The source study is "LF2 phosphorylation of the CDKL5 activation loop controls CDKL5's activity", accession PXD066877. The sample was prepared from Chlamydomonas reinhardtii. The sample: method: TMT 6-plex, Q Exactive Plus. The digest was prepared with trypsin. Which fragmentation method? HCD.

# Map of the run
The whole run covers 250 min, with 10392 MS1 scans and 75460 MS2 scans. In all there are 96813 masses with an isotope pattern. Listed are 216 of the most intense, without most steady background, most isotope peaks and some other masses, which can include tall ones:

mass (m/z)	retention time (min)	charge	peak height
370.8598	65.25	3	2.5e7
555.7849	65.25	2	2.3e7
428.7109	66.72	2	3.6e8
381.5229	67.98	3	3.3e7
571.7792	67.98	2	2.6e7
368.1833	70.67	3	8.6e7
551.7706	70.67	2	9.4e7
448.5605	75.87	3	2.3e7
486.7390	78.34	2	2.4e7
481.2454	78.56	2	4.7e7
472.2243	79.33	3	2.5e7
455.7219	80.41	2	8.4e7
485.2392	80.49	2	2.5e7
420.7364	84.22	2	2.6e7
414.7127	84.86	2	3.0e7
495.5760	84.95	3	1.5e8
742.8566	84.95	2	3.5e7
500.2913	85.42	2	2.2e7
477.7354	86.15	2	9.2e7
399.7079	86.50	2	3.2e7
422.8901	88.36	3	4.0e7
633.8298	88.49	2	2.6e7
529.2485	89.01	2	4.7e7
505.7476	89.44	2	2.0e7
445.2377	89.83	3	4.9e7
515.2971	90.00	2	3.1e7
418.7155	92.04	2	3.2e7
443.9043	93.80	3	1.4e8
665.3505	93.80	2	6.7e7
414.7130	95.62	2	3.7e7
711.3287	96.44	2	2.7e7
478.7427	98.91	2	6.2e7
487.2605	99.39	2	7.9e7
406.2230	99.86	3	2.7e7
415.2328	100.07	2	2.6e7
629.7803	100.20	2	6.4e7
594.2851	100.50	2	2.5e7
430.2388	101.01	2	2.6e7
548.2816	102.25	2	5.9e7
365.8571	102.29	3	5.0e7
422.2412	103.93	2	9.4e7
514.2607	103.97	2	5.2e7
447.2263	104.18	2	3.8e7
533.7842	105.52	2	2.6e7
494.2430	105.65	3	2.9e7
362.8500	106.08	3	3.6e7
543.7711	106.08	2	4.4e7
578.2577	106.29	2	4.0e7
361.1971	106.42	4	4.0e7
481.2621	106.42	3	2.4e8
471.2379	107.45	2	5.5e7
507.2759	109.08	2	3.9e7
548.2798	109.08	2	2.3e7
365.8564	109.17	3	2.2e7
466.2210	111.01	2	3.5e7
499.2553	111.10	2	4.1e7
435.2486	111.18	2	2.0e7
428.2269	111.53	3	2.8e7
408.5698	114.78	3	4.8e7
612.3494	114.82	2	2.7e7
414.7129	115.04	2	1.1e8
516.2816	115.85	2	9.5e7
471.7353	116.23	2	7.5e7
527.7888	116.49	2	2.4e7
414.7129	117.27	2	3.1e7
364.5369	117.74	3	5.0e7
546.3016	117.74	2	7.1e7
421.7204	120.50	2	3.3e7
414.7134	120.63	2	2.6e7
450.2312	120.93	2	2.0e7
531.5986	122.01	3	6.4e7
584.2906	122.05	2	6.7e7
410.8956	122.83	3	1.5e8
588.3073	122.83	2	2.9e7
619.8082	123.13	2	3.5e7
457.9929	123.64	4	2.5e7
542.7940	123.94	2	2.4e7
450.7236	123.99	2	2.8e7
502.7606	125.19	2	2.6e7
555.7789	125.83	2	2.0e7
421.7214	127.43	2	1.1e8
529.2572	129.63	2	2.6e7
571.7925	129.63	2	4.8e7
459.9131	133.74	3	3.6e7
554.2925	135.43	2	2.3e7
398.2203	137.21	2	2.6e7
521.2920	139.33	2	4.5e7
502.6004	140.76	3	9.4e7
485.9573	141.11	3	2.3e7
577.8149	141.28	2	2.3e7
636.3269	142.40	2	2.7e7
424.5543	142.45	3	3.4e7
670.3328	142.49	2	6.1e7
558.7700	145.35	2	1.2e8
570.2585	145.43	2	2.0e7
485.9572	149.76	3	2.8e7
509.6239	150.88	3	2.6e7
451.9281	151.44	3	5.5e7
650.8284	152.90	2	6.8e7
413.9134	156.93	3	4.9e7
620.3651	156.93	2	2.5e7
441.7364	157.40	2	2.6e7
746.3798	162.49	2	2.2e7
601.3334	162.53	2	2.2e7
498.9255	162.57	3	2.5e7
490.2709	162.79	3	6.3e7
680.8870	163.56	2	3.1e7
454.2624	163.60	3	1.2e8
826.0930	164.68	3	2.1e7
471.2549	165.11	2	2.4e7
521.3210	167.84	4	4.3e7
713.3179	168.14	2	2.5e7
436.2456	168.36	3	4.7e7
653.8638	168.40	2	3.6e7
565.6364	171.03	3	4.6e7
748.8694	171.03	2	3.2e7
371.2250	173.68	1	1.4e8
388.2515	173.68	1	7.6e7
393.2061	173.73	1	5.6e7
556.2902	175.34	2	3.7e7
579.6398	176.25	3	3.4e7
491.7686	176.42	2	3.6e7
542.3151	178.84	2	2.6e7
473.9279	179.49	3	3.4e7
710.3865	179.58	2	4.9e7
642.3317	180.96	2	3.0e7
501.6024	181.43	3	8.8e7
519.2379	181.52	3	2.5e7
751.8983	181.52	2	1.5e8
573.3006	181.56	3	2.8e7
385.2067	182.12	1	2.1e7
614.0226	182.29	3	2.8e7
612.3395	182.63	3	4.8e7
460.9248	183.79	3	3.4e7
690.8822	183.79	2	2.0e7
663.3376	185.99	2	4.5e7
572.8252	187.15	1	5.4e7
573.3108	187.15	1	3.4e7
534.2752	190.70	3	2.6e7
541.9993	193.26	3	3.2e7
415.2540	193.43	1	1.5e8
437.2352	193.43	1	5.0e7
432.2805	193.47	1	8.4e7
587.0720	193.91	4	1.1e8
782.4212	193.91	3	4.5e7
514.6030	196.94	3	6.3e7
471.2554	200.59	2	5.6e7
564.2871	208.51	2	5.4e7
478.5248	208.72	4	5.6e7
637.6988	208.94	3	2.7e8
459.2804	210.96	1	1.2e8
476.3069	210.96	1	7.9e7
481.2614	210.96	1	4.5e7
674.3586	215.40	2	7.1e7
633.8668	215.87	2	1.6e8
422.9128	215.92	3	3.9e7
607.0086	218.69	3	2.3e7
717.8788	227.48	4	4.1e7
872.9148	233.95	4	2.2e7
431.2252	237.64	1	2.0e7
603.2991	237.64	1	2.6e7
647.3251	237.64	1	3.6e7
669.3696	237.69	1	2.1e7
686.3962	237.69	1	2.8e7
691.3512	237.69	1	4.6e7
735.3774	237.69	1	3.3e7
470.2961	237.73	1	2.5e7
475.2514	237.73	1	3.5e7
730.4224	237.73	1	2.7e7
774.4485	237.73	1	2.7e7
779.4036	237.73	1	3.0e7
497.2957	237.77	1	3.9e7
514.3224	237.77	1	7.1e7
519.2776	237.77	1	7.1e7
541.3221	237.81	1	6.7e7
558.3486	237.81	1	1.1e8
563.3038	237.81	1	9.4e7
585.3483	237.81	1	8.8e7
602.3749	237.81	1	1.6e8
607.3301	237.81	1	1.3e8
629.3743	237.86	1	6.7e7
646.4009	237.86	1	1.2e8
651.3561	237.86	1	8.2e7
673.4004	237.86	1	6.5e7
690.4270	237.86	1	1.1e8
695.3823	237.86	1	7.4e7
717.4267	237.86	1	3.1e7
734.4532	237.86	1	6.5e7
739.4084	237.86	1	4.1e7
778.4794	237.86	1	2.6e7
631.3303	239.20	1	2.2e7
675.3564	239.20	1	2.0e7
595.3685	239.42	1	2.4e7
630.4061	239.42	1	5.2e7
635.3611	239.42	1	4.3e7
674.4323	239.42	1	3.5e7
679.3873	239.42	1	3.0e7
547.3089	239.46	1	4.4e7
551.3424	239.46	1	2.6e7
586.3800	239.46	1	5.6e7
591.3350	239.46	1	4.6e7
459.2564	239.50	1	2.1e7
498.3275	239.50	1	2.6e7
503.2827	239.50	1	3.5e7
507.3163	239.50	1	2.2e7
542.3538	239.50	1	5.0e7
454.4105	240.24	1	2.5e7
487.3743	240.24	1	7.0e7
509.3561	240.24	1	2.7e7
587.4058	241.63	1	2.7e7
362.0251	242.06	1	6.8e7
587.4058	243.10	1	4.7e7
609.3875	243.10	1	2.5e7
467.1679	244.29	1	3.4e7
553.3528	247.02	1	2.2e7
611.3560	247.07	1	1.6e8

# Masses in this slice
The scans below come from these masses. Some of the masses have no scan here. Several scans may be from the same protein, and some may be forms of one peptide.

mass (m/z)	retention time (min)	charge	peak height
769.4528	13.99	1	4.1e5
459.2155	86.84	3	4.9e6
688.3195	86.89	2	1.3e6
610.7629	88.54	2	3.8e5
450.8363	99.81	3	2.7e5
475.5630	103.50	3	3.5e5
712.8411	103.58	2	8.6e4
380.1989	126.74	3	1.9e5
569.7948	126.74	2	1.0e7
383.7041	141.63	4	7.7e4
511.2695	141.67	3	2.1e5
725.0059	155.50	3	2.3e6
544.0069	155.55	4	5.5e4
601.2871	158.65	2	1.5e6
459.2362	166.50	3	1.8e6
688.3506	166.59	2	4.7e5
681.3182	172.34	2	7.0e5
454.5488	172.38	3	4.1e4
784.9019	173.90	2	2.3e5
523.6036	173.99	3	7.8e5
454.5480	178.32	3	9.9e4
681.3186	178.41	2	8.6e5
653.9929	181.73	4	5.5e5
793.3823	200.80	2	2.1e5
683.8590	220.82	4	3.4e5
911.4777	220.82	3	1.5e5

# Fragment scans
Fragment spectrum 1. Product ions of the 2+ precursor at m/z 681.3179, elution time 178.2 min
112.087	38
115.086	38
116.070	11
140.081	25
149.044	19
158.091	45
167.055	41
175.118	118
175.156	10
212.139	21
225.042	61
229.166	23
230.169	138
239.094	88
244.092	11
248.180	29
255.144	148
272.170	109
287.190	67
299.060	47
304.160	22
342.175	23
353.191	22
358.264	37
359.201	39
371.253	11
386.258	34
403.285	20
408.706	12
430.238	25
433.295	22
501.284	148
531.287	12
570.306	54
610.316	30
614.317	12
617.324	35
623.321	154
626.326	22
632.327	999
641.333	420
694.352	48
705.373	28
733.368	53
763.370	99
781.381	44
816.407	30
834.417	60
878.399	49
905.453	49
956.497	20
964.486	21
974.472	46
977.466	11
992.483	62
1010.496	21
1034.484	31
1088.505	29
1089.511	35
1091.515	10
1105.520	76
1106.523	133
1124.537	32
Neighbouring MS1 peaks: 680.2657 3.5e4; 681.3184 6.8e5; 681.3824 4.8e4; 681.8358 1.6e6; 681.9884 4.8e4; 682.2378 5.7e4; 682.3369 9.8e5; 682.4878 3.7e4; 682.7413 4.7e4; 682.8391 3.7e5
Peak assignments: parent-H3PO4++ 632.33, y2-NH3+ 255.14, b3+ 501.28, whole tag 230.17, y1+ 175.12, y2+ 272.17, y7-H3PO4+ 763.37, b1+ 287.19, b8-H3PO4+ 992.48, b6-H3PO4+ 834.42, b4-H3PO4+ 570.31, b5-H3PO4+ 733.37, y8-H3PO4+ 878.40, b7-H3PO4+ 905.45, y6+ 694.35, y1-NH3+ 158.09, y3+ 359.20, immonium R-NH3 112.09, a2+ 358.26, b2+ 386.26, y4+ 430.24, y3-NH3+ 342.18, y5+ 531.29, y9-H3PO4+ 977.47
Assignment: [+229.1629]-GVDS[+79.9663]YTASPR [0.99]

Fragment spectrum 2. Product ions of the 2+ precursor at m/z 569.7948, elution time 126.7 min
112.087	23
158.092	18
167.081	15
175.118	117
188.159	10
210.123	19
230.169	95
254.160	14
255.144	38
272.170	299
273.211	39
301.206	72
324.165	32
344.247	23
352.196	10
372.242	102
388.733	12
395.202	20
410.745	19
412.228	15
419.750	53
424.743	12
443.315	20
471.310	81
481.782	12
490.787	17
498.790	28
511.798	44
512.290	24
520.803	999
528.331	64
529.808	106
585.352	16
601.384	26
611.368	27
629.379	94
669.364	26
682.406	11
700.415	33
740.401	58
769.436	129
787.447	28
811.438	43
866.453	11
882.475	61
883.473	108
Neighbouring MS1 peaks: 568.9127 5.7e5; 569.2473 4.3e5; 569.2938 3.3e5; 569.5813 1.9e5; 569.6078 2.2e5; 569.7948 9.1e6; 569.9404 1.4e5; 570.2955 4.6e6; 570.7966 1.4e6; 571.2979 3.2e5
Peak assignments: parent-H3PO4++ 520.80, y2+ 272.17, b7-H3PO4+ 769.44, y1+ 175.12, b2+ 372.24, whole tag 230.17, b5+ 629.38, b3+ 471.31, b1+ 301.21, b4+ 528.33, y8-H3PO4+ 740.40, a1+ 273.21, y2-NH3+ 255.14, b6+ 700.42, b5-H2O+ 611.37, a5+ 601.38, y7-H3PO4+ 669.36, a2+ 344.25, immonium R-NH3 112.09, a3+ 443.32, y1-NH3+ 158.09, y4-H3PO4+ 412.23, y2-H2O+ 254.16, b6-H2O+ 682.41
Assignment: [+229.1629]-AAVGTAS[+79.9663]PR [0.99]

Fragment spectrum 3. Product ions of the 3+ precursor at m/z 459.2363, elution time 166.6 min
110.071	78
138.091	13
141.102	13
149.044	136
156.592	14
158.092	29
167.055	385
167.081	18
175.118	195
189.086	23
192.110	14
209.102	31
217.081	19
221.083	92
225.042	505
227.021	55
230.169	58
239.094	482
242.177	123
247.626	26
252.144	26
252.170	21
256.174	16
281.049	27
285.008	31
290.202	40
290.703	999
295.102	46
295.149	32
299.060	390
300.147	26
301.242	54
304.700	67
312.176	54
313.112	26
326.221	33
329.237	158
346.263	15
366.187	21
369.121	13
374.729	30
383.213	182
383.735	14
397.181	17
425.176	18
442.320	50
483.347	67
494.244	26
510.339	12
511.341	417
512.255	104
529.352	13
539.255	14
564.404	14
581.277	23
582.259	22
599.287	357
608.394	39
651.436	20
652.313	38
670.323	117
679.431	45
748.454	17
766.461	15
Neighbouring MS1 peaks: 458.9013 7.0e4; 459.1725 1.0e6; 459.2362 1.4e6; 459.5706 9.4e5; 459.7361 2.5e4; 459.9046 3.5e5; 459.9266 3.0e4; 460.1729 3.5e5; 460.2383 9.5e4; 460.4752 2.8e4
Peak assignments: b3-H3PO4+ 511.34, y5+ 599.29, y1+ 175.12, y3+ 383.21, b1+ 329.24, y6+ 670.32, y4+ 512.26, immonium H 110.07, whole tag 230.17, a1+ 301.24, y2+ 312.18, b2+ 442.32, b5-H3PO4+ 679.43, b4-H3PO4+ 608.39, y6-H2O+ 652.31, y2-NH3+ 295.15, y1-NH3+ 158.09, y4-H2O++ 247.63, y4-H2O+ 494.24, y5++ 300.15, y5-H2O+ 581.28, y5-NH3+ 582.26, y3-NH3+ 366.19, internal-SEAH 425.18, b6-H3PO4+ 766.46, y2++ 156.59, y3++ 192.11
Assignment: [+229.1629]-VLS[+79.9663]PASEAHR [0.99]

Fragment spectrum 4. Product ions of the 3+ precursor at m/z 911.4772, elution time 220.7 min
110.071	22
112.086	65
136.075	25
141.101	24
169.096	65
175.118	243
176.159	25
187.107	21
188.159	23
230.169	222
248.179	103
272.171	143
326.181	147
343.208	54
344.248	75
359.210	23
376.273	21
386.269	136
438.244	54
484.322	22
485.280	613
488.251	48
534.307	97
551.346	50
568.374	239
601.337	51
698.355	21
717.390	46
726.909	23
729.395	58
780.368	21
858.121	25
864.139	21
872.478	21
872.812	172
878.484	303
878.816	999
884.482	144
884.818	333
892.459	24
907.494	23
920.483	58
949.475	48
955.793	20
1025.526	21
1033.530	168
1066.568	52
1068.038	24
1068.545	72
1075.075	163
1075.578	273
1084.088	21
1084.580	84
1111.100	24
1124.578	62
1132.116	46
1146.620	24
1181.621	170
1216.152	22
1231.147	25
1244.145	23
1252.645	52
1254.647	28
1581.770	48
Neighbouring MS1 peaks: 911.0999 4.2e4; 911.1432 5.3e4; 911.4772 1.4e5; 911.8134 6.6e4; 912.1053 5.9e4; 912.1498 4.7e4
Peak assignments: parent-H3PO4+++ iso1 878.82, y5+ 485.28, parent-H3PO4+++ 878.48, b19-H3PO4++ iso1 1075.58, y1+ 175.12, b3-H3PO4+ 568.37, whole tag 230.17, y13+ 1181.62, y21++ 1033.53, b19-H3PO4++ 1075.08, y3-NH3+ 326.18, b1+ 386.27, y22-H3PO4++ iso1 1068.55, internal-AP 169.10, immonium R-NH3 112.09, y23-H3PO4++ 1124.58, y19++ 920.48, y3+ 343.21, internal-AP-CO 141.10, y22-H3PO4++ 1068.04, b11-H3PO4++ 726.91
Assignment: [+229.1629]-RLS[+79.9663]PETSNLSRPGSAAVVDAAPAR isolated at M+1 [0.90]

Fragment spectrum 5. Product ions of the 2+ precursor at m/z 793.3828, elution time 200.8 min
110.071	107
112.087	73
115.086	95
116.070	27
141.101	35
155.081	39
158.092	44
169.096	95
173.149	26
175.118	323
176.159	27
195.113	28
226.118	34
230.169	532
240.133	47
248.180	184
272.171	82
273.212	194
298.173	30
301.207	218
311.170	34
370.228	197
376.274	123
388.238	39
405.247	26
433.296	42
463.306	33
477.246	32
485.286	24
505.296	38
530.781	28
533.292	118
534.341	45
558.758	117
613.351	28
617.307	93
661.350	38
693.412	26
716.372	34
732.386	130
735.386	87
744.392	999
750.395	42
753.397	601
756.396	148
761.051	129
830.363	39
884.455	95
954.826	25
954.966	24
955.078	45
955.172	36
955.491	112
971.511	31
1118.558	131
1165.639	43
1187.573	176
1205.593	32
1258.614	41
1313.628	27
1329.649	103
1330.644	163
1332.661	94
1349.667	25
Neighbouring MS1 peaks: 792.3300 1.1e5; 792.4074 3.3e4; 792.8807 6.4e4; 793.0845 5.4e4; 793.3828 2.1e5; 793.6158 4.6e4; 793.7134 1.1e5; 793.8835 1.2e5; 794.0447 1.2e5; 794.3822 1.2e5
Peak assignments: parent-H3PO4++ 744.39, whole tag 230.17, y1+ 175.12, b1+ 301.21, b2-H3PO4+ 370.23, a1+ 273.21, y13-H3PO4+ 1187.57, y8+ 756.40, y12+ 1118.56, b6-H3PO4+ 732.39, b3-H3PO4+ 533.29, y11+ 955.49, y10+ 884.46, internal-AP 169.10, immonium R-NH3 112.09, internal-APA 240.13, y1-NH3+ 158.09, b6+ 830.36, b5-H3PO4+ 661.35, internal-AP-CO 141.10, internal-GAP 226.12, internal-APAA 311.17, b9-H3PO4+ 971.51
Assignment: [+229.1629]-AS[+79.9663]YAGAPAAAAAER [0.99]

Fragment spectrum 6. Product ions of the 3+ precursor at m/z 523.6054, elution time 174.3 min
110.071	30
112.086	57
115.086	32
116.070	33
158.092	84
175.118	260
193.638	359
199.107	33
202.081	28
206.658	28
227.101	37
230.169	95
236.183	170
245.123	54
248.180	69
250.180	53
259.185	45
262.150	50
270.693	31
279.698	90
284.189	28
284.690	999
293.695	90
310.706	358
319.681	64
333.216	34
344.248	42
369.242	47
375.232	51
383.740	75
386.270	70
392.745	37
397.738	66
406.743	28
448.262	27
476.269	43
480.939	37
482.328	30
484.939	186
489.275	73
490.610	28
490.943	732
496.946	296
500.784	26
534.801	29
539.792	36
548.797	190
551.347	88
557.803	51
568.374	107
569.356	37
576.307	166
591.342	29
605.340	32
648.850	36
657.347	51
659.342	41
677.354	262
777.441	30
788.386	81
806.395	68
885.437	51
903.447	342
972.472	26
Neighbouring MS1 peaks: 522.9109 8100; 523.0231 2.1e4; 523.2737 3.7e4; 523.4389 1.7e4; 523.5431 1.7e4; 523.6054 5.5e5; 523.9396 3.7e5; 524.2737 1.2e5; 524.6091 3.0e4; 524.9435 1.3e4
Peak assignments: b3-H3PO4++ 284.69, parent-H3PO4+++ 490.94, b1++ 193.64, y8+ 903.45, y6+ 677.35, y1+ 175.12, b8-H3PO4++ 548.80, y5+ 576.31, b3-H3PO4+ 568.37, whole tag 230.17, y1-NH3+ 158.09, y7-H2O+ 788.39, y4+ 489.28, b1+ 386.27, y7+ 806.40, b5-H3PO4++ 397.74, immonium R-NH3 112.09, y2-NH3+ 245.12, b2++ 250.18, y8-H2O+ 885.44, y3+ 375.23, y2+ 262.15, y6-H2O+ 659.34, internal-PE 227.10, b10-H3PO4++ 648.85, b4-H3PO4++ 333.22, internal-PE-CO 199.11, b9-H3PO4++ 605.34, b2-NH3+ 482.33, internal-SN 202.08, b6-H3PO4++ 448.26, y9-H3PO4+ 972.47
Assignment: [+229.1629]-RLS[+79.9663]PETSNLSR [0.99]

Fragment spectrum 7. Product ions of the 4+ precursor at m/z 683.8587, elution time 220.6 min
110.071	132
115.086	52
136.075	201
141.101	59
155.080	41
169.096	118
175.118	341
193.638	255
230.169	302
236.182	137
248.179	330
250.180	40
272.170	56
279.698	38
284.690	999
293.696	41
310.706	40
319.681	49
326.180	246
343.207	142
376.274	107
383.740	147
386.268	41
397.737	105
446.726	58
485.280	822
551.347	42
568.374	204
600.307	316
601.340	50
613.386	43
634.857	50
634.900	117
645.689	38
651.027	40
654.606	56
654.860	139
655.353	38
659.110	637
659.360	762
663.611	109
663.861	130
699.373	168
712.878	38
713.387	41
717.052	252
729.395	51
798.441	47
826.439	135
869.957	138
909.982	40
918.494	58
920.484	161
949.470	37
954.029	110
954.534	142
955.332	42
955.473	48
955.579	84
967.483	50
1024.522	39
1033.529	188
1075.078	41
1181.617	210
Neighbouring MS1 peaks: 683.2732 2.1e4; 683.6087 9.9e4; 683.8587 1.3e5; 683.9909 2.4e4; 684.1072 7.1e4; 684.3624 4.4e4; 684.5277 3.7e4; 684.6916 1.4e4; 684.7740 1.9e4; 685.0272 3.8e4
Peak assignments: b3-H3PO4++ 284.69, y5+ 485.28, parent-H3PO4++++ iso1 659.36, parent-H3PO4++++ 659.11, y1+ 175.12, y6+ 600.31, whole tag 230.17, b1++ 193.64, y3-NH3+ 326.18, y13+ 1181.62, b3-H3PO4+ 568.37, y21++ 1033.53, y7+ 699.37, y19++ 920.48, y3+ 343.21, y18++ 869.96, y17++ 826.44, internal-AP 169.10, b5-H3PO4++ 397.74, internal-AP-CO 141.10, b16-H3PO4++ 918.49, b5++ 446.73, b16++ 967.48, y8+ 798.44, b1+ 386.27, internal-PG 155.08, b19-H3PO4++ 1075.08, b2++ 250.18, y21-H2O++ 1024.52, y15++ 712.88
Assignment: [+229.1629]-RLS[+79.9663]PETSNLSRPGSAAVVDAAPAR isolated at M+1 [0.99]

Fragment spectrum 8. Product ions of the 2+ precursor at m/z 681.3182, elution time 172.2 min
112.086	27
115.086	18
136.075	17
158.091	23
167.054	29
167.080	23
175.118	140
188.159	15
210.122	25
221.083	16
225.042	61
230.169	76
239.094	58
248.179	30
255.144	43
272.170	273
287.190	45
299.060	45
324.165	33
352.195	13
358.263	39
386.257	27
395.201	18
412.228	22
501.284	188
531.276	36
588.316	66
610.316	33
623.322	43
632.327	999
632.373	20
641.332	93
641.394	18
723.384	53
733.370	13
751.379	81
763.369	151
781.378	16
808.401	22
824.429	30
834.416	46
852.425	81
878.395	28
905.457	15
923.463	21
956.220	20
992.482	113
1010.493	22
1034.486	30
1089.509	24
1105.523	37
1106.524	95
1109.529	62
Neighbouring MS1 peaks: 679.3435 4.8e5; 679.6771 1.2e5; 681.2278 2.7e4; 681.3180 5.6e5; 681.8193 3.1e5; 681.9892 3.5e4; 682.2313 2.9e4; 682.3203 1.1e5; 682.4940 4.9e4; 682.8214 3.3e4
The same precursor as scan 1, but 6 min earlier. A modification may sit on another residue here, which would move the fragments between the two sites. Recurring here: scan 1's b1+, b2+, b3+, y1+ and y2+.
Peak assignments: parent-H3PO4++ 632.33, y2+ 272.17, b3+ 501.28, y7-H3PO4+ 763.37, y1+ 175.12, b8-H3PO4+ 992.48, b6+ 852.43, b5+ 751.38, whole tag 230.17, b4+ 588.32, a5+ 723.38, b6-H2O+ 834.42, b1+ 287.19, y2-NH3+ 255.14, a2+ 358.26, a6+ 824.43, y8-H3PO4+ 878.40, b2+ 386.26, immonium R-NH3 112.09, y1-NH3+ 158.09, y4-H3PO4+ 412.23, b7+ 923.46, immonium Y 136.08, b7-H2O+ 905.46, b5-H2O+ 733.37
Assignment: [+229.1629]-GVDSYTAS[+79.9663]PR [0.99]

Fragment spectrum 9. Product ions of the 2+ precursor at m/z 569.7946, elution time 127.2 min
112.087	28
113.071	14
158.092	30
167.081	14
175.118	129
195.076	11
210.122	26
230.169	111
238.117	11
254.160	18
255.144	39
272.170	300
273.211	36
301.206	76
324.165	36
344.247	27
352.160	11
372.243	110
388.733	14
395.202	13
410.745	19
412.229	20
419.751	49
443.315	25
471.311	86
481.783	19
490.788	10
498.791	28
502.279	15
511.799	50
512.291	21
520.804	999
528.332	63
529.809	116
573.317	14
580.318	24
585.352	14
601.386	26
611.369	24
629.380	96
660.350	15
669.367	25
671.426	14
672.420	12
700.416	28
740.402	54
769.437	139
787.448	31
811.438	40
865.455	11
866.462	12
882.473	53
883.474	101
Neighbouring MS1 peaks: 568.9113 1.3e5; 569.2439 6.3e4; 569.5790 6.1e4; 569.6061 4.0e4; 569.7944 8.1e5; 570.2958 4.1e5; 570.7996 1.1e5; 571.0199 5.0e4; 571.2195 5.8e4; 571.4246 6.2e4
The same precursor as scan 2. Recurring here: scan 2's b1+, b2+, b3+, b4+, b5+, b6+, y1+ and y2+.
Peak assignments: parent-H3PO4++ 520.80, y2+ 272.17, b7-H3PO4+ 769.44, y1+ 175.12, whole tag 230.17, b2+ 372.24, b5+ 629.38, b3+ 471.31, b1+ 301.21, b4+ 528.33, y8-H3PO4+ 740.40, y2-NH3+ 255.14, a1+ 273.21, y1-NH3+ 158.09, immonium R-NH3 112.09, b6+ 700.42, a2+ 344.25, a5+ 601.39, y7-H3PO4+ 669.37, a3+ 443.32, b5-H2O+ 611.37, y4-H3PO4+ 412.23, y2-H2O+ 254.16, a6+ 672.42
Assignment: [+229.1629]-AAVGTAS[+79.9663]PR [0.99]

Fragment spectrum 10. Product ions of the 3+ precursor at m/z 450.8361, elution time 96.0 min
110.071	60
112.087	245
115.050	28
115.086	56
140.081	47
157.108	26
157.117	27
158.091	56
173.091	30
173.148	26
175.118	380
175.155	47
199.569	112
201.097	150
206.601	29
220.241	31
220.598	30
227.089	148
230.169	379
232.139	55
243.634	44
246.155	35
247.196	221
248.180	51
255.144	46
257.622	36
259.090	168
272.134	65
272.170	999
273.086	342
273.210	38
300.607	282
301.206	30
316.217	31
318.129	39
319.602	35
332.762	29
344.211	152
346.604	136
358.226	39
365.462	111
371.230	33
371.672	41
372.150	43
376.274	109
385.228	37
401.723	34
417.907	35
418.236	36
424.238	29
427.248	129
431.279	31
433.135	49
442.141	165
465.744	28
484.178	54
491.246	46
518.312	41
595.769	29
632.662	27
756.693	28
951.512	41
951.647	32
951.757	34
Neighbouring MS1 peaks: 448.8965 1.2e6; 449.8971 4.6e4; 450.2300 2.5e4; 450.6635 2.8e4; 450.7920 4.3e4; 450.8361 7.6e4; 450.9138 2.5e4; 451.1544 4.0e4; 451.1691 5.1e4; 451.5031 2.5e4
Peak assignments: no ion series assigned
Assignment: no confident match

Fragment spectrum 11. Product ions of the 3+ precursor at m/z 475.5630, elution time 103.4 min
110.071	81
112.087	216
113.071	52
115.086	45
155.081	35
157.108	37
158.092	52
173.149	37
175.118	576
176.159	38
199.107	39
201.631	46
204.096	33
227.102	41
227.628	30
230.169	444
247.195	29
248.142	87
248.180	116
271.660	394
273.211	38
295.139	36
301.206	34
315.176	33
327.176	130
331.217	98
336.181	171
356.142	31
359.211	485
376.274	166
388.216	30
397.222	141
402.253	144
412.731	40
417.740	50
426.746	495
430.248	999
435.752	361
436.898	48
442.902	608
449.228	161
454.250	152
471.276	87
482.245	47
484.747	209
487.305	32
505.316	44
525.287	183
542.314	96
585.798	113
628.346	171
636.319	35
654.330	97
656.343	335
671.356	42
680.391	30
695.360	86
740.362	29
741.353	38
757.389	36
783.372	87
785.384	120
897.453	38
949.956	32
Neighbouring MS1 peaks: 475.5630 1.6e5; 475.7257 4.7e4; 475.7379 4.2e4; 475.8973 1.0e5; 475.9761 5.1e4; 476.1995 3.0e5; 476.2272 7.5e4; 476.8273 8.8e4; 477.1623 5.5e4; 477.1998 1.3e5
Peak assignments: b2+ 430.25, parent-H3PO4+++ 442.90, y1+ 175.12, b1+ 359.21, whole tag 230.17, y5-H3PO4++ 271.66, b4+ 656.34, immonium R-NH3 112.09, y9-H3PO4++ 484.75, y6-H3PO4++ 336.18, a4+ 628.35, y8-H3PO4++ 449.23, y3+ 402.25, b5+ 785.38, y2+ 331.22, y5-H3PO4+ 542.31, y4-H3PO4+ 471.28, y1-NH3+ 158.09, y3++ 201.63, y6-H3PO4+ 671.36, internal-PE 227.10, internal-PE-CO 199.11, y8-H3PO4+ 897.45, y1-H2O+ 157.11, a5+ 757.39, internal-PEE 356.14
Assignment: [+229.1629]-EAPEEAS[+79.9663]ARR [0.99]

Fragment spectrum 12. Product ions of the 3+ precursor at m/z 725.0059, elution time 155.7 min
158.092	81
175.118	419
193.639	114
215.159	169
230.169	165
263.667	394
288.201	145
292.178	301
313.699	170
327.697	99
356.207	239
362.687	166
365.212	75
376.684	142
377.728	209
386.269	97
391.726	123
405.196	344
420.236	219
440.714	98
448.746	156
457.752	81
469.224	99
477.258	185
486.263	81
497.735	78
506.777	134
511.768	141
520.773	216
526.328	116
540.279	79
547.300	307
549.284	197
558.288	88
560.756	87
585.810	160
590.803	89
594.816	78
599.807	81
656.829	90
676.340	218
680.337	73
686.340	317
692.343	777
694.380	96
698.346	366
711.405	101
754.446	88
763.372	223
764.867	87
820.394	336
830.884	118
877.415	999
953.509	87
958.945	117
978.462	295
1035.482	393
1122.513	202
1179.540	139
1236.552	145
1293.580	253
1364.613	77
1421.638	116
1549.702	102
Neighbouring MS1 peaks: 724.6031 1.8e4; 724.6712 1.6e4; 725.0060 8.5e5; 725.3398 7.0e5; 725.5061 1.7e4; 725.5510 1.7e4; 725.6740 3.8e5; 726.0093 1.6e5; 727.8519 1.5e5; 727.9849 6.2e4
Peak assignments: y8+ 877.42, parent-H3PO4+++ 692.34, y1+ 175.12, b3-H3PO4++ 263.67, y10+ 1035.48, b6++ 405.20, y7+ 820.39, y4+ 547.30, b4-H3PO4++ 292.18, y9+ 978.46, y14+ 1293.58, b6-H3PO4++ 356.21, y6+ 763.37, b8-H3PO4++ 420.24, y5+ 676.34, b11-H3PO4++ 520.77, y11+ 1122.51, b12-H3PO4++ 549.28, b10-H3PO4++ 477.26, whole tag 230.17, b9-H3PO4++ 448.75, y13+ 1236.55, y2+ 288.20, b5++ 376.68, y12+ 1179.54, b7-H3PO4++ 391.73, y16+ 1421.64, b3-H3PO4+ 526.33, b1++ 193.64, y18+ 1549.70, b6-H3PO4+ 711.41, b5-H3PO4++ 327.70, b8++ 469.22, b7++ 440.71, b1+ 386.27, b15-H3PO4++ 656.83, b10-H3PO4+ 953.51, b17-H3PO4++ 764.87, b11-H2O++ 560.76, b13-H3PO4++ 599.81, y1-NH3+ 158.09, b9++ 497.74, y15+ 1364.61
Assignment: [+229.1629]-RAS[+79.9663]GAGAGGGSGTGGSEC[+57.0215]VLR [0.99]

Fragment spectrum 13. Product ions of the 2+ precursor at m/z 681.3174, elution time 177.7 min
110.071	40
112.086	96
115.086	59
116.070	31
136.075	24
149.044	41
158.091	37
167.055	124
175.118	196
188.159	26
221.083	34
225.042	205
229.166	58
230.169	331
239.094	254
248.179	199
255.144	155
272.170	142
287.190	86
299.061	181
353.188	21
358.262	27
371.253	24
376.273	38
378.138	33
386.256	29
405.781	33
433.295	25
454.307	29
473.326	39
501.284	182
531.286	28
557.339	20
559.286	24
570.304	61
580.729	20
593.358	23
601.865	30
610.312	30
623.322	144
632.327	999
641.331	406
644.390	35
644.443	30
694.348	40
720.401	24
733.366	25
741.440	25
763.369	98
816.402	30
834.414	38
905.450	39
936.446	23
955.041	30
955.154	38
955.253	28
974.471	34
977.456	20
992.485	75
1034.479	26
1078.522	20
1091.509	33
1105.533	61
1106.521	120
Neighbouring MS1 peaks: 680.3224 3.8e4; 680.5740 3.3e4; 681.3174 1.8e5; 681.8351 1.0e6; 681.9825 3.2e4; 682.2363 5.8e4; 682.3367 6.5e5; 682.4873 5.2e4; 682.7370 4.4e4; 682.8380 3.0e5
The same precursor as scan 1. Recurring here: that scan's b1+, b2+, b3+, y1+, y2+, y5+ and y6+.
Peak assignments: parent-H3PO4++ 632.33, whole tag 230.17, y1+ 175.12, b3+ 501.28, y2-NH3+ 255.14, y2+ 272.17, y7-H3PO4+ 763.37, immonium R-NH3 112.09, b1+ 287.19, b8-H3PO4+ 992.49, b4-H3PO4+ 570.30, y6+ 694.35, b7-H3PO4+ 905.45, b6-H3PO4+ 834.41, y1-NH3+ 158.09, b2+ 386.26, y5+ 531.29, a2+ 358.26, b5-H3PO4+ 733.37, immonium Y 136.08, y9-H3PO4+ 977.46
Assignment: [+229.1629]-GVDS[+79.9663]YTASPR [0.99]

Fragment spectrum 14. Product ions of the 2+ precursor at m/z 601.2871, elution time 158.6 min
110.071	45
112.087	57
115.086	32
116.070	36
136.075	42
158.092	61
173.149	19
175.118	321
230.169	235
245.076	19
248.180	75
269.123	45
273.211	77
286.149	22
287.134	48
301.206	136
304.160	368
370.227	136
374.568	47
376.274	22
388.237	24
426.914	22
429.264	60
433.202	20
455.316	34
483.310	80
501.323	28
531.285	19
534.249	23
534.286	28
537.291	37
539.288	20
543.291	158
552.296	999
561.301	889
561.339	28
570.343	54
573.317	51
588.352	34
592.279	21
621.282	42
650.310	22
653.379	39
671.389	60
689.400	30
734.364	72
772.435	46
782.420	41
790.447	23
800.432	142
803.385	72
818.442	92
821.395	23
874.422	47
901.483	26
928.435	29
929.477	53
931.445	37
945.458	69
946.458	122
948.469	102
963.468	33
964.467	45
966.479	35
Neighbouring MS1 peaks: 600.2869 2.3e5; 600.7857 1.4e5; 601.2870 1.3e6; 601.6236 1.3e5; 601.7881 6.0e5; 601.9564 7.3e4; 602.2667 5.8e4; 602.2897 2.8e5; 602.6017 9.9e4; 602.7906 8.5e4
Peak assignments: parent-H3PO4++ 552.30, y2+ 304.16, y1+ 175.12, whole tag 230.17, b6-H3PO4+ 800.43, b1+ 301.21, b2-H3PO4+ 370.23, b3-H3PO4+ 483.31, a1+ 273.21, y6+ 734.36, y7-H3PO4+ 803.39, y1-NH3+ 158.09, b5-H3PO4+ 671.39, immonium R-NH3 112.09, b4-H3PO4+ 570.34, b7-H3PO4+ 929.48, y2-NH3+ 287.13, y5+ 621.28, y4+ 534.25, y2-H2O+ 286.15, b4-H2O+ 650.31, parent-H2O++ 592.28, y3+ 433.20
Assignment: [+229.1629]-AS[+79.9663]LSTEER [0.98]

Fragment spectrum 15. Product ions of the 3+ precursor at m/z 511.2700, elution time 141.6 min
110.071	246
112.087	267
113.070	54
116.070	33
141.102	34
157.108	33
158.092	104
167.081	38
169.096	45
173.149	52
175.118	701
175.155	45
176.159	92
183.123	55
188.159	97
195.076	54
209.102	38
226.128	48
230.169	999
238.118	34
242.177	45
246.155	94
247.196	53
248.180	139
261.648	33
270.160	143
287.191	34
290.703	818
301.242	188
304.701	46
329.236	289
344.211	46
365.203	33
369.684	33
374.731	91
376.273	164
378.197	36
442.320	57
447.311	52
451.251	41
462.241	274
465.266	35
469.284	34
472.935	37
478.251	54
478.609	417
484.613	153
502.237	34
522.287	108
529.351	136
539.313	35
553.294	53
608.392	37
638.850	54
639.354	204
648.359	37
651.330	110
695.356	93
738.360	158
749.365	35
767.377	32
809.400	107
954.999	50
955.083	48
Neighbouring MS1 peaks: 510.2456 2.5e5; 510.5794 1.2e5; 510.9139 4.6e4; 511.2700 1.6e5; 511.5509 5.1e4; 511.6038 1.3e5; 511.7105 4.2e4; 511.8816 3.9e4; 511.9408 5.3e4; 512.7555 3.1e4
Against scan 3, the neutral mass is about 156.10 Da heavier. Shared peaks include scan 3's b1+, b2+ and y1+. Shifted by that mass, divided by the ion's charge: scan 3's y3+ to 539.31 (y4+ here), y3++ to 270.16 (y4++ here), y5++ to 378.20 (y6++ here).
Peak assignments: whole tag 230.17, y1+ 175.12, parent-H3PO4+++ 478.61, b1+ 329.24, y8++ 462.24, immonium R-NH3 112.09, immonium H 110.07, a1+ 301.24, y6-NH3+ 738.36, y4++ 270.16, y5-NH3+ 651.33, y4-NH3+ 522.29, y7-NH3+ 809.40, y1-NH3+ 158.09, b2+ 442.32, y10-H3PO4++ 553.29, y3-NH3++ 226.13, internal-PA 169.10, y3-NH3+ 451.25, internal-AH 209.10, b4-H3PO4+ 608.39, y6++ 378.20, y4+ 539.31, internal-PA-CO 141.10, y6-NH3++ 369.68, y1-H2O+ 157.11, internal-AHR 365.20, y4-NH3++ 261.65
Assignment: [+229.1629]-VLS[+79.9663]PASEAHRR [0.95]

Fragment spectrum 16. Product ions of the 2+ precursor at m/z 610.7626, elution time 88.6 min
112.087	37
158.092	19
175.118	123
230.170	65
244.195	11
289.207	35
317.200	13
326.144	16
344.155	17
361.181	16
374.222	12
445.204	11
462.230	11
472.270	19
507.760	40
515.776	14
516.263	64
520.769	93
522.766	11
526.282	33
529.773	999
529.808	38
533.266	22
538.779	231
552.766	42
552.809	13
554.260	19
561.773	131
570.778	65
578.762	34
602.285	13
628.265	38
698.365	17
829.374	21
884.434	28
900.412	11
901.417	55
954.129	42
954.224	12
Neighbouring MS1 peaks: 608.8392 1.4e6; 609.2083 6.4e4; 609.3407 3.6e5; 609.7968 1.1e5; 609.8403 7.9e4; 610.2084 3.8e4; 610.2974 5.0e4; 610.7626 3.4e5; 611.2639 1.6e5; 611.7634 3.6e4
Peak assignments: parent-H3PO4++ 561.77, y1+ 175.12, whole tag 230.17, immonium R-NH3 112.09, a1+ 289.21, parent-CH4SO++ 578.76, y5+ 533.27, y1-NH3+ 158.09, y3-NH3+ 344.16, y3+ 361.18, y6-H3PO4+ 602.29, b1+ 317.20, b2+ 374.22, y4+ 462.23, y4-NH3+ 445.20
Assignment: [+229.1629]-SGM[+15.9949]S[+79.9663]ATGER [0.99]

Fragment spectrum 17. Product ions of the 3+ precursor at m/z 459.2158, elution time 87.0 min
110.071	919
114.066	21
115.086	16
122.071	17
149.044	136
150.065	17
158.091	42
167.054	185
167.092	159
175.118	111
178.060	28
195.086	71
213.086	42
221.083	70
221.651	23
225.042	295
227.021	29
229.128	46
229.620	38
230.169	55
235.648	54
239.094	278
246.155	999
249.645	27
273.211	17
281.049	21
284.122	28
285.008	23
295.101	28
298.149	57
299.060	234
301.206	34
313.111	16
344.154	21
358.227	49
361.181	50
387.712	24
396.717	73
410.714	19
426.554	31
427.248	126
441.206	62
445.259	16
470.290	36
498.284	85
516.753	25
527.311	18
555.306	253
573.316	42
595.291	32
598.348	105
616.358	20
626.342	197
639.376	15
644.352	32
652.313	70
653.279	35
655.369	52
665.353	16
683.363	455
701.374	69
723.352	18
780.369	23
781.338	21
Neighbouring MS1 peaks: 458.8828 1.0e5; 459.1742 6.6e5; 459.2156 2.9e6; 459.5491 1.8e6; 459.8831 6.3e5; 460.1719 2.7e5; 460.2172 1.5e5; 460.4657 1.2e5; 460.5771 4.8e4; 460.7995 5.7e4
Peak assignments: y2+ 246.16, immonium H 110.07, b7-H3PO4+ 683.36, b5-H3PO4+ 555.31, b6-H3PO4+ 626.34, internal-GH-CO 167.09, b3-H3PO4+ 427.25, y1+ 175.12, b4-H3PO4+ 498.28, internal-GH 195.09, y6+ 652.31, y4-NH3+ 441.21, y5++ 298.15, whole tag 230.17, y3+ 361.18, b2+ 358.23, y2-NH3+ 229.13, y1-NH3+ 158.09, internal-PD 213.09, y4++ 229.62, b5+ 653.28, b1+ 301.21, y5+ 595.29, parent-H3PO4+++ 426.55, internal-PDA 284.12, b10-H3PO4++ 516.75, y8+ 780.37, b7+ 781.34, y3-NH3+ 344.15, b8-H3PO4++ 410.71, y7+ 723.35, a1+ 273.21
Assignment: [+229.1629]-AGS[+79.9663]AGAGHPDAR [0.99]

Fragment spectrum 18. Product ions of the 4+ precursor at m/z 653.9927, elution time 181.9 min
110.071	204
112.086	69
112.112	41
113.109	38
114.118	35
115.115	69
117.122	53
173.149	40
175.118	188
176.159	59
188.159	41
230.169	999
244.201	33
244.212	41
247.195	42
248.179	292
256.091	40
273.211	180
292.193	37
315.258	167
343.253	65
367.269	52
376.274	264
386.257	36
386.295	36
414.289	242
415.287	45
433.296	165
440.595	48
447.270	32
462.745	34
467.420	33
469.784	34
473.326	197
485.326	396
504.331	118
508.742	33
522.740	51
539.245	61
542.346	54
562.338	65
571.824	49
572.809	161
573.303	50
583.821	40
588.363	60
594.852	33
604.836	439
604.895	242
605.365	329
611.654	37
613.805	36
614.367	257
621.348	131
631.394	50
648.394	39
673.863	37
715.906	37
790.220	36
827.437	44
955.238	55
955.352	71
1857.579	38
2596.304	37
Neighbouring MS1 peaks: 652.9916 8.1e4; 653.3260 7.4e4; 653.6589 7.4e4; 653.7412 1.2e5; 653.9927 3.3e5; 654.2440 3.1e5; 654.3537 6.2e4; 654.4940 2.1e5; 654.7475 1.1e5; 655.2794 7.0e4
Peak assignments: no ion series assigned
Assignment: unidentified

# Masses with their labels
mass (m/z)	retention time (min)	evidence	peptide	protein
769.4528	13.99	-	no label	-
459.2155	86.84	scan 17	[+229.1629]-AGS[+79.9663]AGAGHPDAR	C2 domain-containing protein (A0A2K3DM86)
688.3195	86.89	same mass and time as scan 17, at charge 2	[+229.1629]-AGS[+79.9663]AGAGHPDAR	C2 domain-containing protein (A0A2K3DM86)
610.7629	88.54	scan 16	[+229.1629]-SGM[+15.9949]S[+79.9663]ATGER	C-type lectin domain-containing protein (A0A2K3DRP3)
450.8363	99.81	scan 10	no label	-
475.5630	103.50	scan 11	[+229.1629]-EAPEEAS[+79.9663]ARR	C-type lectin domain-containing protein (A0A2K3DRP3)
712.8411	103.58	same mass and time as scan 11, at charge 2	[+229.1629]-EAPEEAS[+79.9663]ARR	C-type lectin domain-containing protein (A0A2K3DRP3)
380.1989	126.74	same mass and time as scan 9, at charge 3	[+229.1629]-AAVGTAS[+79.9663]PR	C-type lectin domain-containing protein (A0A2K3DRP3)
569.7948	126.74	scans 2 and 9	[+229.1629]-AAVGTAS[+79.9663]PR	C-type lectin domain-containing protein (A0A2K3DRP3)
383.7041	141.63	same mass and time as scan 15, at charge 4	[+229.1629]-VLS[+79.9663]PASEAHRR	C-type lectin domain-containing protein (A0A2K3DRP3)
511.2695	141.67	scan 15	[+229.1629]-VLS[+79.9663]PASEAHRR	C-type lectin domain-containing protein (A0A2K3DRP3)
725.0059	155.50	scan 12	[+229.1629]-RAS[+79.9663]GAGAGGGSGTGGSEC[+57.0215]VLR	C2 domain-containing protein (A0A2K3DM86)
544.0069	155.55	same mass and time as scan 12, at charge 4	[+229.1629]-RAS[+79.9663]GAGAGGGSGTGGSEC[+57.0215]VLR	C2 domain-containing protein (A0A2K3DM86)
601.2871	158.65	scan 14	[+229.1629]-AS[+79.9663]LSTEER	C2 domain-containing protein (A0A2K3DM86)
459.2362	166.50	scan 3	[+229.1629]-VLS[+79.9663]PASEAHR	C-type lectin domain-containing protein (A0A2K3DRP3)
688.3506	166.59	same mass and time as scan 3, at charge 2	[+229.1629]-VLS[+79.9663]PASEAHR	C-type lectin domain-containing protein (A0A2K3DRP3)
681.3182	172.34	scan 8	[+229.1629]-GVDSYTAS[+79.9663]PR	C-type lectin domain-containing protein (A0A2K3DRP3)
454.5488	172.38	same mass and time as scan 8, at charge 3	[+229.1629]-GVDSYTAS[+79.9663]PR	C-type lectin domain-containing protein (A0A2K3DRP3)
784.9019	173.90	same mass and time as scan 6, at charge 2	[+229.1629]-RLS[+79.9663]PETSNLSR	C-type lectin domain-containing protein (A0A2K3DRP3)
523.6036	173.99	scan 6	[+229.1629]-RLS[+79.9663]PETSNLSR	C-type lectin domain-containing protein (A0A2K3DRP3)
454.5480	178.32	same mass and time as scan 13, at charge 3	[+229.1629]-GVDS[+79.9663]YTASPR	C-type lectin domain-containing protein (A0A2K3DRP3)
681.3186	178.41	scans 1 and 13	[+229.1629]-GVDS[+79.9663]YTASPR	C-type lectin domain-containing protein (A0A2K3DRP3)
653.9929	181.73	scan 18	no label	-
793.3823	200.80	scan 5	[+229.1629]-AS[+79.9663]YAGAPAAAAAER	C2 domain-containing protein (A0A2K3DM86)
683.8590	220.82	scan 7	[+229.1629]-RLS[+79.9663]PETSNLSRPGSAAVVDAAPAR isolated at M+1	C-type lectin domain-containing protein (A0A2K3DRP3)
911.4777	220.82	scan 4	[+229.1629]-RLS[+79.9663]PETSNLSRPGSAAVVDAAPAR isolated at M+1	C-type lectin domain-containing protein (A0A2K3DRP3)

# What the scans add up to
- Scans 1, 2, 3, 4, 6, 7, 8, 9, 11, 13, 15 and 16: 8 peptides of C-type lectin domain-containing protein (CHLRE_06g309951v5, A0A2K3DRP3). These scans cover residues 7078-7086, 7130-7139, 7322-7332, 7356-7389 and 7781-7789 of its 7988 residues.
- Scans 5, 12, 14 and 17: 4 peptides of C2 domain-containing protein (CHLRE_06g254850v5, A0A2K3DM86). These scans cover residues 210-244, 567-574 and 1218-1229 of its 1374 residues.